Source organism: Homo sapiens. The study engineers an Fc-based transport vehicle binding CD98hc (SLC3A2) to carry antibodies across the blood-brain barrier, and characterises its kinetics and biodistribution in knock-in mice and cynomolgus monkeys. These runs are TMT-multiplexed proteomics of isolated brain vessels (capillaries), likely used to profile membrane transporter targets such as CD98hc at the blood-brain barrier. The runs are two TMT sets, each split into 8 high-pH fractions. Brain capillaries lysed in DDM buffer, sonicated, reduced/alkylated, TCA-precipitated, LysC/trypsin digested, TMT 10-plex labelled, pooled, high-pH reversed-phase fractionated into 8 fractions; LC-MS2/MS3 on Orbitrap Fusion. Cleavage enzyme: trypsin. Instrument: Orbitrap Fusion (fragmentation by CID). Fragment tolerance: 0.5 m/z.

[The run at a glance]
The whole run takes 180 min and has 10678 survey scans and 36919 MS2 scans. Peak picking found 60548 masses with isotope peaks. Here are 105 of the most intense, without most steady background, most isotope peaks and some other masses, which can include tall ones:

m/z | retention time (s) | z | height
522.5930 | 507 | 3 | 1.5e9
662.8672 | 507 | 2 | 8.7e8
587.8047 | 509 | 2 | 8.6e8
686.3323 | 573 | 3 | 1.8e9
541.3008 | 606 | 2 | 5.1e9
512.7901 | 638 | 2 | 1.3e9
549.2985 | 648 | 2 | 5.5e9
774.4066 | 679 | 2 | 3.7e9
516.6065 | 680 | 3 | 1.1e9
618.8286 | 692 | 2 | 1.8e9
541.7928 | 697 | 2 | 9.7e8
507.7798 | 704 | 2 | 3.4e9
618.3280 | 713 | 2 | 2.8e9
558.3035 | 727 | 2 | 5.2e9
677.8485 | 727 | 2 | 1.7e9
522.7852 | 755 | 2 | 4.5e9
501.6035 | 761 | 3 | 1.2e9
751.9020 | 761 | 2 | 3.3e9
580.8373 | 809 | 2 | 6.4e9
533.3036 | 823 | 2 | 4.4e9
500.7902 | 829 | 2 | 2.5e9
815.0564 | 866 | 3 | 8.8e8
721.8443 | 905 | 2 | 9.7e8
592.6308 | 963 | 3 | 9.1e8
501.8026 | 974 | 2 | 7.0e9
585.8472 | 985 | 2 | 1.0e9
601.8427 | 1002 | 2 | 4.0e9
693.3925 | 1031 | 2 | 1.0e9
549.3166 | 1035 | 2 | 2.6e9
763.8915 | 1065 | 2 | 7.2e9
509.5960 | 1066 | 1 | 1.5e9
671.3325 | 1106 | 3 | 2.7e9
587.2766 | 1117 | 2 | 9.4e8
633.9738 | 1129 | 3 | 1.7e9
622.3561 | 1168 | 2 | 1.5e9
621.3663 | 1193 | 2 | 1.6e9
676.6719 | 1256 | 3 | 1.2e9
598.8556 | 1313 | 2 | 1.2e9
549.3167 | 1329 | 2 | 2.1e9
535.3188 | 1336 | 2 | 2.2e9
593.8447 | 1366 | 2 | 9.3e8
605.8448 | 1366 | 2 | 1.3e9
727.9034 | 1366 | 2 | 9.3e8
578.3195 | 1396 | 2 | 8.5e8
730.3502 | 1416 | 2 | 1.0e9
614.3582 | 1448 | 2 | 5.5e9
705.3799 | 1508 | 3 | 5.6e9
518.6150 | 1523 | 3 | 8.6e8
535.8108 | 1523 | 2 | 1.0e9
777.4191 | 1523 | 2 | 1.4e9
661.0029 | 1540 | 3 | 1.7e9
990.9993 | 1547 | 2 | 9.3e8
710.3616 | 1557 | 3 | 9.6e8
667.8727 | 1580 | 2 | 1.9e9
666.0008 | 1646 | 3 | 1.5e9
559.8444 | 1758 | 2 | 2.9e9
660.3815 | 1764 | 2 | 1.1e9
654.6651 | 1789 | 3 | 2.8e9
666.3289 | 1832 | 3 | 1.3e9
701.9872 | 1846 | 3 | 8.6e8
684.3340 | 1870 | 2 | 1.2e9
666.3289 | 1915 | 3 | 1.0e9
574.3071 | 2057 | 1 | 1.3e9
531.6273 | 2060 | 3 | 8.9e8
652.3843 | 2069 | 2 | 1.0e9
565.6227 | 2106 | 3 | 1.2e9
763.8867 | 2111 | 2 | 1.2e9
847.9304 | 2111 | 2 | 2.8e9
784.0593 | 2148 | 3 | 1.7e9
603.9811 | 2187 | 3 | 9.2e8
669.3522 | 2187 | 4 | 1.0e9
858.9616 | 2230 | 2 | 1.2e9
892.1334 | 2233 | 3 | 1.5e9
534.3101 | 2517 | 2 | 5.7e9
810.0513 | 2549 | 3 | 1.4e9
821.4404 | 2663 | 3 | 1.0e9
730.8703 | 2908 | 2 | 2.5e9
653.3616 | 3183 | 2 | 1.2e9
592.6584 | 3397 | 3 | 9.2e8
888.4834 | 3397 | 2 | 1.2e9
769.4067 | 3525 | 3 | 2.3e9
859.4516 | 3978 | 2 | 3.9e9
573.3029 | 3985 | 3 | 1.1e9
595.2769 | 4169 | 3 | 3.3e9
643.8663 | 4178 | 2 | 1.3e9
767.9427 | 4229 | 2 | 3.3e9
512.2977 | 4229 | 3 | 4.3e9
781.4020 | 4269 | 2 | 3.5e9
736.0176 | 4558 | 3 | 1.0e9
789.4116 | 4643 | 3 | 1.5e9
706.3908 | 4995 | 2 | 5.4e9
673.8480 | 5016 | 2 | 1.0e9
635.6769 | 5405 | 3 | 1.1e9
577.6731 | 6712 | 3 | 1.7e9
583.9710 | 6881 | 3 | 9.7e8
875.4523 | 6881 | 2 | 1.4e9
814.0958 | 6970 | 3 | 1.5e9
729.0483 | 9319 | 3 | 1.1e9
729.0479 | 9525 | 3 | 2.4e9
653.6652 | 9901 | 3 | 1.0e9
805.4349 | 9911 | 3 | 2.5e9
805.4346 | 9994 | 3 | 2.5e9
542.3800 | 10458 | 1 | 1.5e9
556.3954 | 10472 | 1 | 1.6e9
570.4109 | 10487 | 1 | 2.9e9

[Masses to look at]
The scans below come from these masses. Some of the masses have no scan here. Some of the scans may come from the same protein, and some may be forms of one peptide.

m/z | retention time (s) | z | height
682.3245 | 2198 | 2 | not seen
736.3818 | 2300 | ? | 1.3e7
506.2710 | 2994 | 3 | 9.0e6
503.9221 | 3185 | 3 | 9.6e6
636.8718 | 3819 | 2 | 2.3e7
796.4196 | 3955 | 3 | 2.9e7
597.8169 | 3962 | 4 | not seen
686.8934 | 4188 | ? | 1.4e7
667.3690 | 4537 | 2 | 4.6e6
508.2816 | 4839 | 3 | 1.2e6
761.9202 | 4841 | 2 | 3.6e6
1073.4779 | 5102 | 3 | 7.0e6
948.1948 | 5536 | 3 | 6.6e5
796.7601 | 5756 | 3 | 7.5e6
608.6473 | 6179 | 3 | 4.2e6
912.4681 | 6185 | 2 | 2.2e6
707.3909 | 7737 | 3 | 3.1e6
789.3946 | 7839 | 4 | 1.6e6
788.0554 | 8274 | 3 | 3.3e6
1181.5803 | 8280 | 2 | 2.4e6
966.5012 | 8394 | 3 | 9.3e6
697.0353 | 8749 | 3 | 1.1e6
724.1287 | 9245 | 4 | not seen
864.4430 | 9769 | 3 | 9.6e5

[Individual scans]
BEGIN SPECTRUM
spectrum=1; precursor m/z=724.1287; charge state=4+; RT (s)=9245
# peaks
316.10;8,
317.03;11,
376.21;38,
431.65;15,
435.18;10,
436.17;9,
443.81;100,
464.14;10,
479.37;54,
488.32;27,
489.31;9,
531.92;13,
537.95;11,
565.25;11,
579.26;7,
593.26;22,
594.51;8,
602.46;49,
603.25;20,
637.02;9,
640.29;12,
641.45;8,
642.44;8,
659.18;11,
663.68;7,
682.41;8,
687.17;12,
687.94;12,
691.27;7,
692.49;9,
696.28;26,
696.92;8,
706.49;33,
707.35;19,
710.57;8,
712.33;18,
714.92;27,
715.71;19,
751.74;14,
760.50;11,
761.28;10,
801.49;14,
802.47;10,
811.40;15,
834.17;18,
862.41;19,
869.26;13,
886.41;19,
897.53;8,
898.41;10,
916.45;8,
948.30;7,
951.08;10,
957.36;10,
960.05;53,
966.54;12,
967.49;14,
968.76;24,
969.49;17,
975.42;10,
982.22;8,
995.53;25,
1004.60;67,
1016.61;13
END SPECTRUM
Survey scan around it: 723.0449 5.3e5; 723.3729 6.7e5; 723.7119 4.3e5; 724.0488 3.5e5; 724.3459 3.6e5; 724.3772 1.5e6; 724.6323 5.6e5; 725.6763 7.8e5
Assignments:
376.21 y1
886.41 y6
443.81 y6²⁺
957.36 y7
479.37 y7²⁺
801.49 y13²⁺
916.45 y15²⁺
960.05 y16²⁺
1016.61 y17²⁺
579.26 b5
692.49 b6
862.41 b8
431.65 b8²⁺
975.42 b9
488.32 b9²⁺
531.92 b10²⁺
696.28 b13²⁺
811.40 b15²⁺
1004.60 b19²⁺
751.74 y12²⁺ or b14-H2O²⁺
ID: HNVEVLGILSDDVETDTVAPGENLK[TMT6plex]
Assignment confidence: 0.99
Protein: Eukaryotic peptide chain release factor GTP-binding subunit ERF3A (GSPT1, P15170)

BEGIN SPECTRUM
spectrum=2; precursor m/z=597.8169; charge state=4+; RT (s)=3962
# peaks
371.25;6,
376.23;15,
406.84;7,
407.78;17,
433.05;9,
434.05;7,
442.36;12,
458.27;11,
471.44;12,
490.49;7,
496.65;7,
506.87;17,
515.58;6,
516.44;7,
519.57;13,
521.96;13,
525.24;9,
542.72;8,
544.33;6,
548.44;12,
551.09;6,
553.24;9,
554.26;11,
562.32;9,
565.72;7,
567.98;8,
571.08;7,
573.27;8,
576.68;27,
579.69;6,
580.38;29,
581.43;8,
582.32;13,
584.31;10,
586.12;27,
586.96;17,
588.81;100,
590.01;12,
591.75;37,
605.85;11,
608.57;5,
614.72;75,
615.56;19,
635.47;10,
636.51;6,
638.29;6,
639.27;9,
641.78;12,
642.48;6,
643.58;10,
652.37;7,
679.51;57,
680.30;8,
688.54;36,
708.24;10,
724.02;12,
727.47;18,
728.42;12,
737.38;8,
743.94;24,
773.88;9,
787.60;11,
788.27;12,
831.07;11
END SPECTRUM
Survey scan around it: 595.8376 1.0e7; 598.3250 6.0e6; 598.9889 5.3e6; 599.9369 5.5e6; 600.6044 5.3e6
Assignments:
376.23 y1
614.72 y9²⁺
679.51 y10²⁺
743.94 y11²⁺
787.60 y12²⁺
831.07 y13²⁺
727.47 b5
580.38 b9²⁺
724.02 b12²⁺
ID: [TMT6plex]-GTILISSEEGETEANNHK[TMT6plex] at M+1
Assignment confidence: 0.99
Protein: SUMO-activating enzyme subunit 2 (UBA2, Q9UBT2)

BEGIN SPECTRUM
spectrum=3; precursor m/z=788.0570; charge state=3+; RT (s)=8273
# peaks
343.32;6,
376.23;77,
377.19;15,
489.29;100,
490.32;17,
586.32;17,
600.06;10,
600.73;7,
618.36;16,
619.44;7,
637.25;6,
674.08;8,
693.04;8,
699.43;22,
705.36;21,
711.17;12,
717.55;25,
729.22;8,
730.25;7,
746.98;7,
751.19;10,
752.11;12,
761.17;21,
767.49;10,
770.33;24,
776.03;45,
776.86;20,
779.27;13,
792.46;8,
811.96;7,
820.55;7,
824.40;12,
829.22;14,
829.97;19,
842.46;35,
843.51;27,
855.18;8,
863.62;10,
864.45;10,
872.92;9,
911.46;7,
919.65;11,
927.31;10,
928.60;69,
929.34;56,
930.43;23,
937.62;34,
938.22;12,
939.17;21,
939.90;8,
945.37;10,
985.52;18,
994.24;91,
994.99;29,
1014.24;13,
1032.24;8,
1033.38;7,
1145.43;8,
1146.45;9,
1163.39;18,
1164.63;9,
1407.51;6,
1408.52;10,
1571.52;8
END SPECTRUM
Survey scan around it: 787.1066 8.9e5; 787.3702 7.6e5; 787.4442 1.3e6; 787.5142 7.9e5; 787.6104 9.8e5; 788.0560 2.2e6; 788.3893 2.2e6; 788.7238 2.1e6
Assignments:
376.23 y1
489.29 y2
618.36 y3
705.36 y4
792.46 y5
600.73 y8²⁺
674.08 y9²⁺
717.55 y10²⁺
761.17 y11²⁺
939.17 y14²⁺
1032.24 y16²⁺
729.22 b7
842.46 b8
929.34 b9
1163.39 b11
1407.51 b13
829.22 b15²⁺
872.92 b16²⁺
937.62 b17²⁺
994.24 b18²⁺
711.17 b7-H2O
824.40 b8-H2O
911.46 b9-H2O
1145.43 b11-H2O
1146.45 b11-NH3
820.55 b15-H2O²⁺
928.60 b17-H2O²⁺
377.19 y1 M+1
490.32 y2 M+1
619.44 y3 M+1
930.43 b9 M+1
ID: LGESVQDLSSFDEYSSELK[TMT6plex]
Assignment confidence: 0.99
Protein: V-type proton ATPase subunit H (ATP6V1H, Q9UI12)

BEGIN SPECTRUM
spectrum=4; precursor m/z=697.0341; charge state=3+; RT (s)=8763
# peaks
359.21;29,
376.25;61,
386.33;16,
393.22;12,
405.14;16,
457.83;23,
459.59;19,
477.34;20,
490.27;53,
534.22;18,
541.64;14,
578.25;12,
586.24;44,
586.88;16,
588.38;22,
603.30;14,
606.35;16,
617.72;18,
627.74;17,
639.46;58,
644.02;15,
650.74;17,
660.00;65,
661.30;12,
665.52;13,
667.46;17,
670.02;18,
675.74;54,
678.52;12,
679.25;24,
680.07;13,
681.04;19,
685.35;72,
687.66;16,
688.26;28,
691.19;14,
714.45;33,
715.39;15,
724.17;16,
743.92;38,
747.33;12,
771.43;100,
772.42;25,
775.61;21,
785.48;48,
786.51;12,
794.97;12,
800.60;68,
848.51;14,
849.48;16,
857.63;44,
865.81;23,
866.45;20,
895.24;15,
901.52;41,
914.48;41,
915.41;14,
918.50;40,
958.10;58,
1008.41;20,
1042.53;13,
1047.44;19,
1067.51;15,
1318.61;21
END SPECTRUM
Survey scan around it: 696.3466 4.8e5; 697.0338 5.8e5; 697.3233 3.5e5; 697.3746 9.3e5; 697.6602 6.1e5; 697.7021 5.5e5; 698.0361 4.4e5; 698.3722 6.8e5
Assignments:
490.27 y4
603.30 y5
771.43 y7
386.33 y7²⁺
918.50 y8
1047.44 y9
588.38 y10²⁺
688.26 y12²⁺
714.45 b4
785.48 b5
914.48 b6
1042.53 b7
586.24 b8²⁺
1318.61 b9
660.00 b9²⁺
743.92 b11²⁺
800.60 b12²⁺
901.52 b14²⁺
958.10 b15²⁺
359.21 y3 or b1
865.81 y15²⁺ or b13²⁺
691.19 p-H2O³⁺
715.39 b4 M+1
772.42 y7 M+1
786.51 b5 M+1
915.41 b6 M+1
ID: [TMT6plex]-EIEIAEQEM[Oxidation]PALMALR
Assignment confidence: 0.99
Protein: Adenosylhomocysteinase 3 (AHCYL2, Q96HN2)

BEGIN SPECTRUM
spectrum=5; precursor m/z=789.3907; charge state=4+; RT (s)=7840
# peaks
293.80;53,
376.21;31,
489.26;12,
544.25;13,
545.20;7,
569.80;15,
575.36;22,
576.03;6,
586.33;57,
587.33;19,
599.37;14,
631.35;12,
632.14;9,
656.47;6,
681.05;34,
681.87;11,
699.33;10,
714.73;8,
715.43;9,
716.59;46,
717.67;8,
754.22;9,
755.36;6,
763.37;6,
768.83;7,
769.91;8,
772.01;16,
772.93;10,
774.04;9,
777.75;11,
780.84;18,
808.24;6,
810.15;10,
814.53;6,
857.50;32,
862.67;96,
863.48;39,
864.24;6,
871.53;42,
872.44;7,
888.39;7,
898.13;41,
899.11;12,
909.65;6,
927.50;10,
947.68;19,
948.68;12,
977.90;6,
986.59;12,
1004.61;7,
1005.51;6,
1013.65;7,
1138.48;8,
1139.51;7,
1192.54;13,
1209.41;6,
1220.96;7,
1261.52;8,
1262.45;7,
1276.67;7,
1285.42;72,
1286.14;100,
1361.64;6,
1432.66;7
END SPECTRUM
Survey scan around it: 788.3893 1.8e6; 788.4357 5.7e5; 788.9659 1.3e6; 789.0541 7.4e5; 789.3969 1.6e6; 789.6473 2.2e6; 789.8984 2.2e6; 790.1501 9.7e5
Assignments:
376.21 y1
489.26 y2
586.33 y3
293.80 y3²⁺
715.43 y4
656.47 y9²⁺
862.67 y13²⁺
575.36 y13³⁺
898.13 y14²⁺
947.68 y15²⁺
777.75 y18³⁺
871.53 y21³⁺
909.65 y22³⁺
544.25 b5
1261.52 b11
631.35 b11²⁺
681.05 b12²⁺
716.59 b13²⁺
1192.54 b21²⁺
1285.42 b23²⁺
587.33 y3 M+1
1262.45 b11 M+1
ID: VVETDPSPYC[Carbamidomethyl]IVAPDTVIHC[Carbamidomethyl]EGEPIK[TMT6plex]
Assignment confidence: 0.90
Protein: Transitional endoplasmic reticulum ATPase (VCP, P55072)

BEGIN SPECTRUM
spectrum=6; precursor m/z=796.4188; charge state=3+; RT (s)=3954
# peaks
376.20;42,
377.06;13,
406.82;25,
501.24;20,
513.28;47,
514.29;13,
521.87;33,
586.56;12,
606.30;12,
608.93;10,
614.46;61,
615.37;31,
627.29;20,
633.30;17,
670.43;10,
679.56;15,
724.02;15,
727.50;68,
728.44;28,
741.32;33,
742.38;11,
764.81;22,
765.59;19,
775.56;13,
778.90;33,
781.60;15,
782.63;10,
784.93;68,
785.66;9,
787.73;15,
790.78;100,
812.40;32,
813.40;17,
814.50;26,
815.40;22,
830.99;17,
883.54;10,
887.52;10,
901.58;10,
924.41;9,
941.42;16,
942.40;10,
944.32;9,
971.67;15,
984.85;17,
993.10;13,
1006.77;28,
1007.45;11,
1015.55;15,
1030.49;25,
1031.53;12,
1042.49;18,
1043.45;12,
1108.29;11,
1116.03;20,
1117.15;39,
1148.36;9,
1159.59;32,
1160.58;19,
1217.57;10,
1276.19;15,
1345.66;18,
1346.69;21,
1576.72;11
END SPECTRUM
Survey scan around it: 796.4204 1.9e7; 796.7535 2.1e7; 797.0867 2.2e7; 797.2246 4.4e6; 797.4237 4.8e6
Assignments:
376.20 y1
513.28 y2
627.29 y3
741.32 y4
812.40 y5
406.82 y5²⁺
941.42 y6
1042.49 y7
521.87 y7²⁺
679.56 y10²⁺
830.99 y13²⁺
887.52 y14²⁺
944.32 y15²⁺
501.24 b3
727.50 b5
814.50 b6
901.58 b7
1030.49 b8
1159.59 b9
608.93 b10²⁺
1345.66 b11
724.02 b12²⁺
1006.77 b17²⁺
924.41 y6-NH3
670.43 y10-H2O²⁺
883.54 b7-H2O
614.46 b4 or y9²⁺
377.06 y1 M+1
514.29 y2 M+1
728.44 b5 M+1
742.38 y4 M+1
813.40 y5 M+1
942.40 y6 M+1
1031.53 b8 M+1
1043.45 y7 M+1
1160.58 b9 M+1
ID: [TMT6plex]-GTILISSEEGETEANNHK[TMT6plex]
Assignment confidence: 0.99
Protein: SUMO-activating enzyme subunit 2 (UBA2, Q9UBT2)

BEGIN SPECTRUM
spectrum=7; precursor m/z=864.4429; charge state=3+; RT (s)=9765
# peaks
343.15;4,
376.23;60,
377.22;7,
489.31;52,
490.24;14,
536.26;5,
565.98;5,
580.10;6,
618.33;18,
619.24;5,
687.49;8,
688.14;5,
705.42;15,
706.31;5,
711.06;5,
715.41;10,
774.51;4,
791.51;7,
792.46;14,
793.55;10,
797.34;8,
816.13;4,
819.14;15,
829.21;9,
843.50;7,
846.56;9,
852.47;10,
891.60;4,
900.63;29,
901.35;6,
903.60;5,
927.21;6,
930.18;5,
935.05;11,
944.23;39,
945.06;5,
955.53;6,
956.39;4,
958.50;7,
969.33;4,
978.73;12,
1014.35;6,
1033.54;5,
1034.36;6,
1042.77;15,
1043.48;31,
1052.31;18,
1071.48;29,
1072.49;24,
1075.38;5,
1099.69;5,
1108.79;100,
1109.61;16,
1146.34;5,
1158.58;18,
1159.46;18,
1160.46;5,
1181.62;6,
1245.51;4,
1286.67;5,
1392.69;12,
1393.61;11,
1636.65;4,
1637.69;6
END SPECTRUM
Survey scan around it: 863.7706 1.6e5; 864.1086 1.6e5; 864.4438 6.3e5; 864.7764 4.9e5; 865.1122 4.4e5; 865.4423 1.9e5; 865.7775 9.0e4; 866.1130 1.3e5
Relative to scan 3, the neutral mass is about 229.16 Da heavier. Recurring here: scan 3's y1, y2, y3, y4 and y5. Moved by the same mass: that scan's b7 to 958.50, b8 to 1071.48, b9 to 1158.58, b11 to 1392.69, b13 to 1636.65.
Assignments:
376.23 y1
489.31 y2
618.33 y3
705.42 y4
792.46 y5
955.53 y6
343.15 b1
715.41 b5
843.50 b6
958.50 b7
1071.48 b8
1158.58 b9
1245.51 b10
1392.69 b11
1636.65 b13
819.14 b13²⁺
900.63 b14²⁺
944.23 b15²⁺
1052.31 b17²⁺
1108.79 b18²⁺
774.51 y5-H2O
1181.62 y8-H2O
935.05 b15-H2O²⁺
377.22 y1 M+1
490.24 y2 M+1
619.24 y3 M+1
706.31 y4 M+1
956.39 y6 M+1
1072.49 b8 M+1
1393.61 b11 M+1
ID: [TMT6plex]-LGESVQDLSSFDEYSSELK[TMT6plex]
Assignment confidence: 0.99
Protein: V-type proton ATPase subunit H (ATP6V1H, Q9UI12)

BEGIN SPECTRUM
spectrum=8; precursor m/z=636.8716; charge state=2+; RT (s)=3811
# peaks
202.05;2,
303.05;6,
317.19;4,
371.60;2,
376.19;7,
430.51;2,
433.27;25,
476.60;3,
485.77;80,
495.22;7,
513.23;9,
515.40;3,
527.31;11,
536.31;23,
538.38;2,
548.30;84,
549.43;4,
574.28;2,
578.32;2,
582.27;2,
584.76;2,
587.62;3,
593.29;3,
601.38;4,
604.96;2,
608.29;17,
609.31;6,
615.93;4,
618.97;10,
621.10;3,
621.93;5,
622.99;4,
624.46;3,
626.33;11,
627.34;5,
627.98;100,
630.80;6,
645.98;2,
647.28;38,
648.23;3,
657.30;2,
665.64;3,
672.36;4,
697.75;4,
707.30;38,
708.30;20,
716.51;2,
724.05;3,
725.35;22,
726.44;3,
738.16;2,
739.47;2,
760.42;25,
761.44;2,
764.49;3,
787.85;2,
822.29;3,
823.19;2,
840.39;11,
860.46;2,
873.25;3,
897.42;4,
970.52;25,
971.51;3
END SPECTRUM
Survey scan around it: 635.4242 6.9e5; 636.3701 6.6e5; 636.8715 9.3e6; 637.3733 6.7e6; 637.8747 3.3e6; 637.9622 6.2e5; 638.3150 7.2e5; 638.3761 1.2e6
Assignments:
376.19 y1
433.27 y2
548.30 y3
647.28 y4
760.42 y5
970.52 y7
485.77 y7²⁺
536.31 y8²⁺
593.29 y9²⁺
202.05 b2
303.05 b3
513.23 b5
626.33 b6
725.35 b7
840.39 b8
897.42 b9
527.31 y8-H2O²⁺
495.22 b5-H2O
608.29 b6-H2O
707.30 b7-H2O
822.29 b8-H2O
627.98 p-H2O²⁺
549.43 y3 M+1
627.34 b6 M+1
648.23 y4 M+1
726.44 b7 M+1
761.44 y5 M+1
823.19 b8-H2O M+1
971.51 y7 M+1
ID: SNTPILVDGK[TMT6plex]
Assignment confidence: 0.99
Protein: Glucose-6-phosphate isomerase (GPI, P06744)

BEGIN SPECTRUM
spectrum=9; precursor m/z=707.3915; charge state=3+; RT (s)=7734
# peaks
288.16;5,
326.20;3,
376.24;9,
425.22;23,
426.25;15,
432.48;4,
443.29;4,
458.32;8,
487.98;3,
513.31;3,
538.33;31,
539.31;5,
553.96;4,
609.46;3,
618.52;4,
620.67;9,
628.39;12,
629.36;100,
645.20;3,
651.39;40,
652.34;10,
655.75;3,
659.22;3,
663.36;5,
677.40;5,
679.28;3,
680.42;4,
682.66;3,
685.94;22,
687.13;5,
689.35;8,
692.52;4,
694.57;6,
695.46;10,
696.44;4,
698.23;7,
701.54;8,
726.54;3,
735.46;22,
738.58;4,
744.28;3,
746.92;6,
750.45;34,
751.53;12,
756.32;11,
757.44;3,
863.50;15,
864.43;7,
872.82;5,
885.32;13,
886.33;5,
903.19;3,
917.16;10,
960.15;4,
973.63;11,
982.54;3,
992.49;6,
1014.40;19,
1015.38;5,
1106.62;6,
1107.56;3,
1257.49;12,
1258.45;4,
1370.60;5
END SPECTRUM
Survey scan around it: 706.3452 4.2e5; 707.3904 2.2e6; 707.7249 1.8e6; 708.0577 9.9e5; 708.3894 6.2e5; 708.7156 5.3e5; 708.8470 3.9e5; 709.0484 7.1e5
Assignments:
288.16 y2
425.22 y3
538.33 y4
651.39 y5
750.45 y6
376.24 y6²⁺
863.50 y7
992.49 y8
1106.62 y9
553.96 y9²⁺
618.52 y10²⁺
746.92 y12²⁺
513.31 b3
628.39 b4
756.32 b5
885.32 b6
1014.40 b7
1257.49 b9
629.36 b9²⁺
1370.60 b10
685.94 b10²⁺
735.46 b11²⁺
917.16 b14²⁺
973.63 b15²⁺
539.31 y4 M+1
652.34 y5 M+1
751.53 y6 M+1
757.44 b5 M+1
864.43 y7 M+1
886.33 b6 M+1
1015.38 b7 M+1
1107.56 y9 M+1
1258.45 b9 M+1
ID: [TMT6plex]-PVSDQEENELVILHLR
Assignment confidence: 0.99
Protein: TBC1 domain family member 4 (TBC1D4, O60343)

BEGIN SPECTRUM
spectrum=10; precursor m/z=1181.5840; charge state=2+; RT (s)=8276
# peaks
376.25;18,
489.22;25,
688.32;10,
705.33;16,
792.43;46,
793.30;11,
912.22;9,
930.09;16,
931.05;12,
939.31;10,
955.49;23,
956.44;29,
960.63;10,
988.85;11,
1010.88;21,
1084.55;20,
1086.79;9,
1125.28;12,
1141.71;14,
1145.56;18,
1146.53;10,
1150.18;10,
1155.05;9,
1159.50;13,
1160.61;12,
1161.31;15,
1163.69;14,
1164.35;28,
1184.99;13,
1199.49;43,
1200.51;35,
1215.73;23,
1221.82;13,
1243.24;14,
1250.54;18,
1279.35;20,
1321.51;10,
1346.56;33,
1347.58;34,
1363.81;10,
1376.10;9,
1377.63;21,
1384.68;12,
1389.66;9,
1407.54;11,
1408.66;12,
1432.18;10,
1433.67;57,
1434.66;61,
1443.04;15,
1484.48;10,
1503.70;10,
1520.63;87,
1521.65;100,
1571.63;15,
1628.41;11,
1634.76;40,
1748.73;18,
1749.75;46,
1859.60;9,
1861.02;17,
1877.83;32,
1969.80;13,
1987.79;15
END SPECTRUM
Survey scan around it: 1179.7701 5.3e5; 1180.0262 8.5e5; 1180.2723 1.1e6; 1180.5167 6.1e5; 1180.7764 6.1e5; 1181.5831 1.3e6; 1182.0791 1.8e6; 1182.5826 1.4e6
The same neutral mass as scan 3, at another charge and at about the same time. Recurring here: scan 3's b13, y1, y2, y4 and y5.
Assignments:
376.25 y1
489.22 y2
705.33 y4
792.43 y5
955.49 y6
1084.55 y7
1199.49 y8
1346.56 y9
1433.67 y10
1520.63 y11
1748.73 y13
1407.54 b13
688.32 y4-NH3
1503.70 y11-NH3
1145.56 b11-H2O
1969.80 b18-NH3
1250.54 a12
793.30 y5 M+1
1146.53 b11-H2O M+1
1200.51 y8 M+1
1347.58 y9 M+1
1408.66 b13 M+1
1434.66 y10 M+1
1521.65 y11 M+1
ID: LGESVQDLSSFDEYSSELK[TMT6plex]
Assignment confidence: 0.99
Protein: V-type proton ATPase subunit H (ATP6V1H, Q9UI12)

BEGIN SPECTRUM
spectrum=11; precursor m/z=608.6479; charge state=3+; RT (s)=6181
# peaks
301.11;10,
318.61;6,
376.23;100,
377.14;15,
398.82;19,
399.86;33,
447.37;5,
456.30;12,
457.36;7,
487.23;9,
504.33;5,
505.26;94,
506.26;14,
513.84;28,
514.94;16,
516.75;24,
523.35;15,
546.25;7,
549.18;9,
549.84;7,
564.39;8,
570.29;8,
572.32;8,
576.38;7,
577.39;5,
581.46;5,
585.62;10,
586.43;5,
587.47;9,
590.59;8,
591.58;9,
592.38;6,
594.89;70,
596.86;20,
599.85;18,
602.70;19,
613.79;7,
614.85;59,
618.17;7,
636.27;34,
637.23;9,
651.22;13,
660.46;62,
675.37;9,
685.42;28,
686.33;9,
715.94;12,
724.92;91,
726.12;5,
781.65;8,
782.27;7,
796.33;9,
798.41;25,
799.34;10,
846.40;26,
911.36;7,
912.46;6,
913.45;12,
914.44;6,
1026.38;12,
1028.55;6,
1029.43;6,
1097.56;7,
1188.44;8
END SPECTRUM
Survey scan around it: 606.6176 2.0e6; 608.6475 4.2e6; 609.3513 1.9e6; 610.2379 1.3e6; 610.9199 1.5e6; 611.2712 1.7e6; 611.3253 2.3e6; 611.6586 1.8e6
Assignments:
376.23 y1
505.26 y2
636.27 y3
318.61 y3²⁺
796.33 y4
398.82 y4²⁺
911.36 y5
456.30 y5²⁺
1026.38 y6
513.84 y6²⁺
570.29 y7²⁺
301.11 b1
572.32 b4
685.42 b5
798.41 b6
399.86 b6²⁺
913.45 b7
1028.55 b8
1188.44 b9
594.89 b9²⁺
660.46 b10²⁺
724.92 b11²⁺
487.23 y2-H2O
651.22 b10-H2O²⁺
715.94 b11-H2O²⁺
602.70 p-H2O³⁺
377.14 y1 M+1
506.26 y2 M+1
637.23 y3 M+1
686.33 b5 M+1
799.34 b6 M+1
914.44 b7 M+1
ID: [TMT6plex]-APSSLIDDC[Carbamidomethyl]MEK[TMT6plex]
Assignment confidence: 0.99
Protein: TBC1 domain family member 4 (TBC1D4, O60343)

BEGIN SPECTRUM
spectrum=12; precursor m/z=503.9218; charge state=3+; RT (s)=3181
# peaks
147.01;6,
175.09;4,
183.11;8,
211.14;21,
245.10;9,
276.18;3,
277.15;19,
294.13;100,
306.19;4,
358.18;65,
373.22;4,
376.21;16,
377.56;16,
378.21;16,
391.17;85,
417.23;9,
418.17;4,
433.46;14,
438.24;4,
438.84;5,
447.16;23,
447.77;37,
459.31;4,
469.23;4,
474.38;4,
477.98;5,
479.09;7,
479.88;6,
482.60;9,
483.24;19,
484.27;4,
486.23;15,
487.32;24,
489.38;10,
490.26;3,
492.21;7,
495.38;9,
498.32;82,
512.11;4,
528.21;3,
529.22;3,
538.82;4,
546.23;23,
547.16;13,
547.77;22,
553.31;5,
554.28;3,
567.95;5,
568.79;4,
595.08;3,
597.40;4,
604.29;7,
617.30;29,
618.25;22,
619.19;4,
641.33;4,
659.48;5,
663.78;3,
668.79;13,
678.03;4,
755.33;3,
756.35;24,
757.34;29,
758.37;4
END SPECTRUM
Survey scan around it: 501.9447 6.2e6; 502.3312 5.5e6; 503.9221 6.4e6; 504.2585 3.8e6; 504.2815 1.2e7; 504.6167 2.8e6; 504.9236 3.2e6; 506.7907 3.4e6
Assignments:
175.09 y1
417.23 y3
546.23 y4
617.30 y5
377.56 y6²⁺
641.33 b3
756.35 b4
447.16 b5²⁺
483.24 b6²⁺
668.79 b9²⁺
528.21 y4-H2O
ID: [TMT6plex]-FTYDHAELER
Assignment confidence: 0.99
Protein: Vascular endothelial growth factor receptor 1 (FLT1, P17948)

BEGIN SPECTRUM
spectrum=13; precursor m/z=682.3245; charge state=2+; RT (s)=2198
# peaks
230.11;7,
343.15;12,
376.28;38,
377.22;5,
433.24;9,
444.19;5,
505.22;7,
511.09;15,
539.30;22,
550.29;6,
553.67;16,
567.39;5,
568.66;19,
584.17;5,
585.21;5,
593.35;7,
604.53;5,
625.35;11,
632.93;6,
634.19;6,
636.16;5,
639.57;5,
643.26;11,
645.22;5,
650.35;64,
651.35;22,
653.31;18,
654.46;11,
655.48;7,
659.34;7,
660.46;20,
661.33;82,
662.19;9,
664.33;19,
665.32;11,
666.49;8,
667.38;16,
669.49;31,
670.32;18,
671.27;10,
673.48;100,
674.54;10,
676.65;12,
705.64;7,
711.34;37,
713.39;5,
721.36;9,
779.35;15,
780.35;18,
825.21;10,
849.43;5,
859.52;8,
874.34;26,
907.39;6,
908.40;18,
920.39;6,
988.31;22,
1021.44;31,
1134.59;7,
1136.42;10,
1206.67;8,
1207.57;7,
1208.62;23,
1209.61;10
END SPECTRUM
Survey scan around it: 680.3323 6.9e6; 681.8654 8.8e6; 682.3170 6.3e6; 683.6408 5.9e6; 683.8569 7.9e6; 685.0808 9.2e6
Assignments:
376.28 y1
539.30 y2
711.34 y4
874.34 y5
1021.44 y6
1136.42 y7
568.66 y7²⁺
343.15 b3
653.31 b5
825.21 b7
988.31 b8
636.16 b5-NH3
673.48 p-H2O²⁺
377.22 y1 M+1
ID: LNDM[Oxidation]YGDYK[TMT6plex]
Assignment confidence: 0.99
Protein: Monocarboxylate transporter 1 (SLC16A1, P53985)

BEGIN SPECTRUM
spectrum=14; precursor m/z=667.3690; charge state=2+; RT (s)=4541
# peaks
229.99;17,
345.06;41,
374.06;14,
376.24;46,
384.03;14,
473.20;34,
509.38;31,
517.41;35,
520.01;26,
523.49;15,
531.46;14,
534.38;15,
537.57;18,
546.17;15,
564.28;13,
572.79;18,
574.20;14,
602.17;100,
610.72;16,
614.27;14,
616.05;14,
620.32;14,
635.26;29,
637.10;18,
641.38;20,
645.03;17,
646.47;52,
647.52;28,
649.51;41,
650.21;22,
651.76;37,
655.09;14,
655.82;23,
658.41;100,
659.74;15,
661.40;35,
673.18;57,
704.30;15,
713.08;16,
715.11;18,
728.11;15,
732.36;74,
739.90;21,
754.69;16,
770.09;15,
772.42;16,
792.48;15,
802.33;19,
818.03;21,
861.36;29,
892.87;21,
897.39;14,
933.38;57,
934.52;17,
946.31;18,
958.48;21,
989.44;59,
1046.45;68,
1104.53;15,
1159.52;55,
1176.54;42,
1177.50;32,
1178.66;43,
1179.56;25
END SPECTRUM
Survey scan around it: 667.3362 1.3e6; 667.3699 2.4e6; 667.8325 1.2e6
Assignments:
564.28 y4
661.40 y5
732.36 y6
861.36 y7
989.44 y8
345.06 b1
473.20 b2
602.17 b3
673.18 b4
933.38 b6
1046.45 b7
1159.52 b8
574.20 a3
658.41 p-H2O²⁺
934.52 b6 M+1
ID: [TMT6plex]-DQEAPYLLR
Assignment confidence: 0.99
Protein: Vascular endothelial growth factor receptor 1 (FLT1, P17948)

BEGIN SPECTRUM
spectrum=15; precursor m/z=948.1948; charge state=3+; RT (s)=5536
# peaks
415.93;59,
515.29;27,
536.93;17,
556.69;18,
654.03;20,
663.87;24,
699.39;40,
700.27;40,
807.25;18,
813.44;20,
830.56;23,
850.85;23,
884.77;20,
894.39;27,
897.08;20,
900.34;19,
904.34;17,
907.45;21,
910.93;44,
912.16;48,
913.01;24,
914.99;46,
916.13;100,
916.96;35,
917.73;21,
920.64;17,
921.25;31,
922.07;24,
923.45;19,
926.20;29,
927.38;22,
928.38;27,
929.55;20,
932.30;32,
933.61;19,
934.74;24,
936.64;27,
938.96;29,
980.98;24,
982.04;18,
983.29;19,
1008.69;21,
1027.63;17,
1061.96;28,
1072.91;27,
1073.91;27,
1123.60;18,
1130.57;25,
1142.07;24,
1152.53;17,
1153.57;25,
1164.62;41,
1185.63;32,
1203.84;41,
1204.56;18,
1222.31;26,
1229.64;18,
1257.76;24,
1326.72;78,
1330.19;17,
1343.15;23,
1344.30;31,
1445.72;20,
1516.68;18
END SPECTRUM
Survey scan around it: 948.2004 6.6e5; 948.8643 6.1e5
Assignments:
830.56 y3
415.93 y3²⁺
1326.72 y8
663.87 y8²⁺
699.39 y9²⁺
921.25 y13²⁺
1164.62 y18²⁺
1222.31 y19²⁺
1257.76 y20²⁺
515.29 b3
700.27 b5
813.44 b6
900.34 b7
1445.72 b12
1516.68 b13
1185.63 b19²⁺
807.25 b14²⁺ or y11²⁺
1130.57 y6 or b9
1229.64 y7 or b10
ID: [TMT6plex]-VADGQISTEVSEAPVANDK[TMT6plex]PK[TMT6plex]
Assignment confidence: 0.99
Protein: Sodium- and chloride-dependent GABA transporter 1 (SLC6A1, P30531)

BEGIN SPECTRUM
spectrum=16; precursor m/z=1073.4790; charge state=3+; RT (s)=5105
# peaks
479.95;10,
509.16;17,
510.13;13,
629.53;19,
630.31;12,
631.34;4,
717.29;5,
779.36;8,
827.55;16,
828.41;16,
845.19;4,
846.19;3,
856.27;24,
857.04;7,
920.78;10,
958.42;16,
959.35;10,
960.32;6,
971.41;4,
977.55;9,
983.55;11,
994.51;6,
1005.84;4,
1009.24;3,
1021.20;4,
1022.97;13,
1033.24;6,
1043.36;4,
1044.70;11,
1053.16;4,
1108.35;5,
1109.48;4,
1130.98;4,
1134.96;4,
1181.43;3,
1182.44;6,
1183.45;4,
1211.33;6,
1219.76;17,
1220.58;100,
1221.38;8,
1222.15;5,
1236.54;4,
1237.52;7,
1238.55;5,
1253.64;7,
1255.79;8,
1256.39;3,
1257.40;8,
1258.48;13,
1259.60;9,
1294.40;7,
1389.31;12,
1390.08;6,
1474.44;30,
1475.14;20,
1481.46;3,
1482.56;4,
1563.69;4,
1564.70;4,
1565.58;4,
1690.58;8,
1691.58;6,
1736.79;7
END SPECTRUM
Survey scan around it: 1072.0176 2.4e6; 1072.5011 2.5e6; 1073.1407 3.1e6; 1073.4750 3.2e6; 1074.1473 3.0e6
Assignments: nothing assigned
ID: unassigned

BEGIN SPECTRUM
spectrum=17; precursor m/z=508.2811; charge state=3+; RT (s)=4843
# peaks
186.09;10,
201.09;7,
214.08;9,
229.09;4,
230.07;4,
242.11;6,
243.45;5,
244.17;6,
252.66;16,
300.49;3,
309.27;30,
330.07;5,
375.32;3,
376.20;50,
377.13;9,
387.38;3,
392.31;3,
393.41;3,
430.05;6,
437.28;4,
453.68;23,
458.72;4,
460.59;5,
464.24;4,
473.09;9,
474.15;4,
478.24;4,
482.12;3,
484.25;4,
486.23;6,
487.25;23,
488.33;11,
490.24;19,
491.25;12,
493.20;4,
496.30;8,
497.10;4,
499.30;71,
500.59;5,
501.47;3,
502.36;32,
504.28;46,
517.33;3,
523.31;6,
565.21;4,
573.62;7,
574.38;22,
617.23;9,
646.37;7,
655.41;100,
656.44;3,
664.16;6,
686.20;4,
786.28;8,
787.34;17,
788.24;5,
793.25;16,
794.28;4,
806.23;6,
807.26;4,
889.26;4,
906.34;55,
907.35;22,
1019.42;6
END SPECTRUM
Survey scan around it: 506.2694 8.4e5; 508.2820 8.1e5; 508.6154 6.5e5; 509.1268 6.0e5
Assignments:
376.20 y1
504.28 y2
252.66 y2²⁺
617.23 y3
309.27 y3²⁺
523.31 y7²⁺
655.41 y9²⁺
214.08 b2
478.24 b4
664.16 b6
793.25 b7
906.34 b8
453.68 b8²⁺
1019.42 b9
574.38 b10²⁺
487.25 y2-NH3
186.09 a2
502.36 p-H2O³⁺
794.28 b7 M+1
907.35 b8 M+1
ID: NVYTGEEILQK[TMT6plex]
Assignment confidence: 0.99
Protein: Vascular endothelial growth factor receptor 1 (FLT1, P17948)

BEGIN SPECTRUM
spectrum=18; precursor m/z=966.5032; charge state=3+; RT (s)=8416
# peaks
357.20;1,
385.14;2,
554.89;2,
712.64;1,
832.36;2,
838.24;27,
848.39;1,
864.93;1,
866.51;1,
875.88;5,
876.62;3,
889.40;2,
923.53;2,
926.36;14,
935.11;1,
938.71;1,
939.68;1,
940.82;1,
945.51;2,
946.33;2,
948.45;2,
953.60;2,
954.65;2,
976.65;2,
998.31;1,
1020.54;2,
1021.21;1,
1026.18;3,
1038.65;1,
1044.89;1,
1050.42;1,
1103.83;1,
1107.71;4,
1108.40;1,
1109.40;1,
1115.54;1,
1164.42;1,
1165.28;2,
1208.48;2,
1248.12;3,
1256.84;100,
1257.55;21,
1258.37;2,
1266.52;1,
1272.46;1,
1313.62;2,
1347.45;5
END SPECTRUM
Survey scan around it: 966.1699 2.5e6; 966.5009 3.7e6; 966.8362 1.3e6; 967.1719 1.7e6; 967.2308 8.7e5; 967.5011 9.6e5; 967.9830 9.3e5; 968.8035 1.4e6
Assignments: nothing assigned
ID: none found

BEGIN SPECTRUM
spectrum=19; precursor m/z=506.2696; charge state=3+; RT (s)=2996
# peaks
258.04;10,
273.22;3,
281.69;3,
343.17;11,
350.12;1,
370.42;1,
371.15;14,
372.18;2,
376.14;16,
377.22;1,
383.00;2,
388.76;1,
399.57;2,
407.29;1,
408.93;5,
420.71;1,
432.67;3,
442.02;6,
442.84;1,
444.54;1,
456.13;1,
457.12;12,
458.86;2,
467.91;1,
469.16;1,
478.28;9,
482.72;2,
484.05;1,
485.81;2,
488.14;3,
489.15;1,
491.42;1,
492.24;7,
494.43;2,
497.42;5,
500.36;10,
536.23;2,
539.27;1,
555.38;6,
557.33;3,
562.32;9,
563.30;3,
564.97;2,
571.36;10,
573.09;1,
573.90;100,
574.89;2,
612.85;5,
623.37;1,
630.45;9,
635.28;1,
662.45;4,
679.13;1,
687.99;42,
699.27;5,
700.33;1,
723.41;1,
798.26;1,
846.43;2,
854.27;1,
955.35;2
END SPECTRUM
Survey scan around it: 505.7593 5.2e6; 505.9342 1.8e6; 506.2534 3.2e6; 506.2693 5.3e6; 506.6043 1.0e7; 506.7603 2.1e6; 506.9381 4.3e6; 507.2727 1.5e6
Assignments:
376.14 y1
562.32 y2
281.69 y2²⁺
573.90 y7²⁺
383.00 y7³⁺
630.45 y8²⁺
687.99 y9²⁺
258.04 b3
371.15 b4
478.28 b9²⁺
571.36 b10²⁺
343.17 a4
500.36 p-H2O³⁺
372.18 b4 M+1
377.22 y1 M+1
563.30 y2 M+1
ID: AADLPDRDTWK[TMT6plex]
Assignment confidence: 0.99
Protein: Sodium- and chloride-dependent GABA transporter 1 (SLC6A1, P30531)

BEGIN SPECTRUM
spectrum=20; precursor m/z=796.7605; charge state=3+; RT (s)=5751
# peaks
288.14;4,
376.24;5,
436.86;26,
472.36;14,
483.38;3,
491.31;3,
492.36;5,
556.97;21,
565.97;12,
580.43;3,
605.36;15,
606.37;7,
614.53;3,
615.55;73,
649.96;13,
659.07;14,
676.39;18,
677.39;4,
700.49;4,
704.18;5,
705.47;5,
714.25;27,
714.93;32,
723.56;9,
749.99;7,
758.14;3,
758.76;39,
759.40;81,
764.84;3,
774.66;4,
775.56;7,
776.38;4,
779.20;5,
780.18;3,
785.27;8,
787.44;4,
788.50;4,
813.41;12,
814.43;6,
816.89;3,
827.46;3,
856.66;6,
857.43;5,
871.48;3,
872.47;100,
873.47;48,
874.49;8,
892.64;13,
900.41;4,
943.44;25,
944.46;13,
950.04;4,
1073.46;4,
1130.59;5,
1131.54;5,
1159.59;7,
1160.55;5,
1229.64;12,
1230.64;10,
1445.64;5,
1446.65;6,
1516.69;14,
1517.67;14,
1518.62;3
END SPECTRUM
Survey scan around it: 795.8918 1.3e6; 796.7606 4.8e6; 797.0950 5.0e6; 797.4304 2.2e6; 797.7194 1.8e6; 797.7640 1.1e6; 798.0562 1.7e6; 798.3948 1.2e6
Against scan 15, this peptide measures about 454.30 Da lighter. Shared peaks include scan 15's b5, b6, b12 and b13. Moved by the same mass, divided by the ion's charge: that scan's y3 to 376.24 (y1 here), y8 to 872.47 (y6 here), y8²⁺ to 436.86 (y6²⁺ here), y9²⁺ to 472.36 (y7²⁺ here).
Assignments:
376.24 y1
491.31 y2
605.36 y3
676.39 y4
775.56 y5
872.47 y6
436.86 y6²⁺
943.44 y7
472.36 y7²⁺
1159.59 y9
580.43 y9²⁺
700.49 b5
813.41 b6
1130.59 b9
565.97 b9²⁺
1229.64 b10
615.55 b10²⁺
659.07 b11²⁺
1445.64 b12
723.56 b12²⁺
1516.69 b13
758.76 b13²⁺
892.64 b16²⁺
556.97 b9-H2O²⁺
649.96 b11-H2O²⁺
714.25 b12-H2O²⁺
749.99 b13-H2O²⁺
677.39 y4 M+1
776.38 y5 M+1
814.43 b6 M+1
873.47 y6 M+1
944.46 y7 M+1
1131.54 b9 M+1
1160.55 y9 M+1
1230.64 b10 M+1
1446.65 b12 M+1
1517.67 b13 M+1
ID: [TMT6plex]-VADGQISTEVSEAPVANDK[TMT6plex]
Assignment confidence: 0.99
Protein: Sodium- and chloride-dependent GABA transporter 1 (SLC6A1, P30531)

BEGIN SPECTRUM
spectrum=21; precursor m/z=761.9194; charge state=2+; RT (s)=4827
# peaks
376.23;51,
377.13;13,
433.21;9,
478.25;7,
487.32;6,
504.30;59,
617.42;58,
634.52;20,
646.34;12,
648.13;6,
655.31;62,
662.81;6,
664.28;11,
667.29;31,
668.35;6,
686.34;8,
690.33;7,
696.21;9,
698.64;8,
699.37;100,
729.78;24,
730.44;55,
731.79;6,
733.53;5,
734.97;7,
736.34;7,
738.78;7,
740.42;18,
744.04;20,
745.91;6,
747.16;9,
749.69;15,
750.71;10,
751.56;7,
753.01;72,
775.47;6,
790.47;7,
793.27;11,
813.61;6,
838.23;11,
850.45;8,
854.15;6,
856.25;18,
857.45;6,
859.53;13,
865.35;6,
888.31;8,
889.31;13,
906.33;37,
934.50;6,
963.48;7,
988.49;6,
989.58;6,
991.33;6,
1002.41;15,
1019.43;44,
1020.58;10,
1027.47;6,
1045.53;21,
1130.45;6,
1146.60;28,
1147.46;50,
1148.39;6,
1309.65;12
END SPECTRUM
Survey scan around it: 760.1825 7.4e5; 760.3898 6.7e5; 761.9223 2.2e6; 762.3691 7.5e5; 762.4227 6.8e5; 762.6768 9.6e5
The same neutral mass as scan 17, in a different charge state and at about the same time. Recurring here: scan 17's b6, b7, b8, b9, y1, y2, y3 and y9²⁺.
Assignments:
376.23 y1
504.30 y2
617.42 y3
730.44 y4
859.53 y5
988.49 y6
1045.53 y7
1146.60 y8
1309.65 y9
655.31 y9²⁺
377.13 b3
478.25 b4
664.28 b6
793.27 b7
906.33 b8
1019.43 b9
1147.46 b10
487.32 y2-NH3
1027.47 y7-H2O
888.31 b8-H2O
889.31 b8-NH3
1002.41 b9-NH3
1130.45 b10-NH3
646.34 y9-H2O²⁺ or b6-H2O
753.01 p-H2O²⁺
1020.58 b9 M+1
1148.39 b10 M+1
ID: NVYTGEEILQK[TMT6plex]
Assignment confidence: 0.99
Protein: Vascular endothelial growth factor receptor 1 (FLT1, P17948)

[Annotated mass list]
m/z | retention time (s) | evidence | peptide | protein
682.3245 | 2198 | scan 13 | LNDM[Oxidation]YGDYK[TMT6plex] | SLC16A1
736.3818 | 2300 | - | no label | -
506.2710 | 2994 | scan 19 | AADLPDRDTWK[TMT6plex] | SLC6A1
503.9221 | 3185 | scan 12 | [TMT6plex]-FTYDHAELER | FLT1
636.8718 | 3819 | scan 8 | SNTPILVDGK[TMT6plex] | GPI
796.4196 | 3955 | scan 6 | [TMT6plex]-GTILISSEEGETEANNHK[TMT6plex] | UBA2
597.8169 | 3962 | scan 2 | [TMT6plex]-GTILISSEEGETEANNHK[TMT6plex] at M+1 | UBA2
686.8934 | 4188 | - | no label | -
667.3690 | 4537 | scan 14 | [TMT6plex]-DQEAPYLLR | FLT1
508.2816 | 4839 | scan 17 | NVYTGEEILQK[TMT6plex] | FLT1
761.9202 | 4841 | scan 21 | NVYTGEEILQK[TMT6plex] | FLT1
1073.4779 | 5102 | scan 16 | no label | -
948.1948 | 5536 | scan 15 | [TMT6plex]-VADGQISTEVSEAPVANDK[TMT6plex]PK[TMT6plex] | SLC6A1
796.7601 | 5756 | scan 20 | [TMT6plex]-VADGQISTEVSEAPVANDK[TMT6plex] | SLC6A1
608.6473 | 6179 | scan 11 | [TMT6plex]-APSSLIDDC[Carbamidomethyl]MEK[TMT6plex] | TBC1D4
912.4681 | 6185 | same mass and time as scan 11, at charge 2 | [TMT6plex]-APSSLIDDC[Carbamidomethyl]MEK[TMT6plex] | TBC1D4
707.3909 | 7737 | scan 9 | [TMT6plex]-PVSDQEENELVILHLR | TBC1D4
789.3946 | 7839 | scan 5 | VVETDPSPYC[Carbamidomethyl]IVAPDTVIHC[Carbamidomethyl]EGEPIK[TMT6plex] | VCP
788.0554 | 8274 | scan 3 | LGESVQDLSSFDEYSSELK[TMT6plex] | ATP6V1H
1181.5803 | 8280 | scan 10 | LGESVQDLSSFDEYSSELK[TMT6plex] | ATP6V1H
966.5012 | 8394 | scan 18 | no label | -
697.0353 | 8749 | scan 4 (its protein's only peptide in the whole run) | [TMT6plex]-EIEIAEQEM[Oxidation]PALMALR | AHCYL2 (rests on one peptide)
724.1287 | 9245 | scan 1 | HNVEVLGILSDDVETDTVAPGENLK[TMT6plex] | GSPT1
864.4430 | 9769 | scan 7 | [TMT6plex]-LGESVQDLSSFDEYSSELK[TMT6plex] | ATP6V1H

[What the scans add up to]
- Scans 9 and 11: 2 peptides of TBC1 domain family member 4 (TBC1D4, O60343). These scans cover residues 217-228 and 504-519 of its 1298 residues.
- Scans 12, 14, 17 and 21: 3 peptides of Vascular endothelial growth factor receptor 1 (FLT1, P17948). These scans cover residues 640-650, 657-665 and 1307-1316 of its 1338 residues.
- Scans 15, 19 and 20: 3 peptides of Sodium- and chloride-dependent GABA transporter 1 (SLC6A1, P30531). These scans cover residues 8-28 and 38-48 of its 599 residues.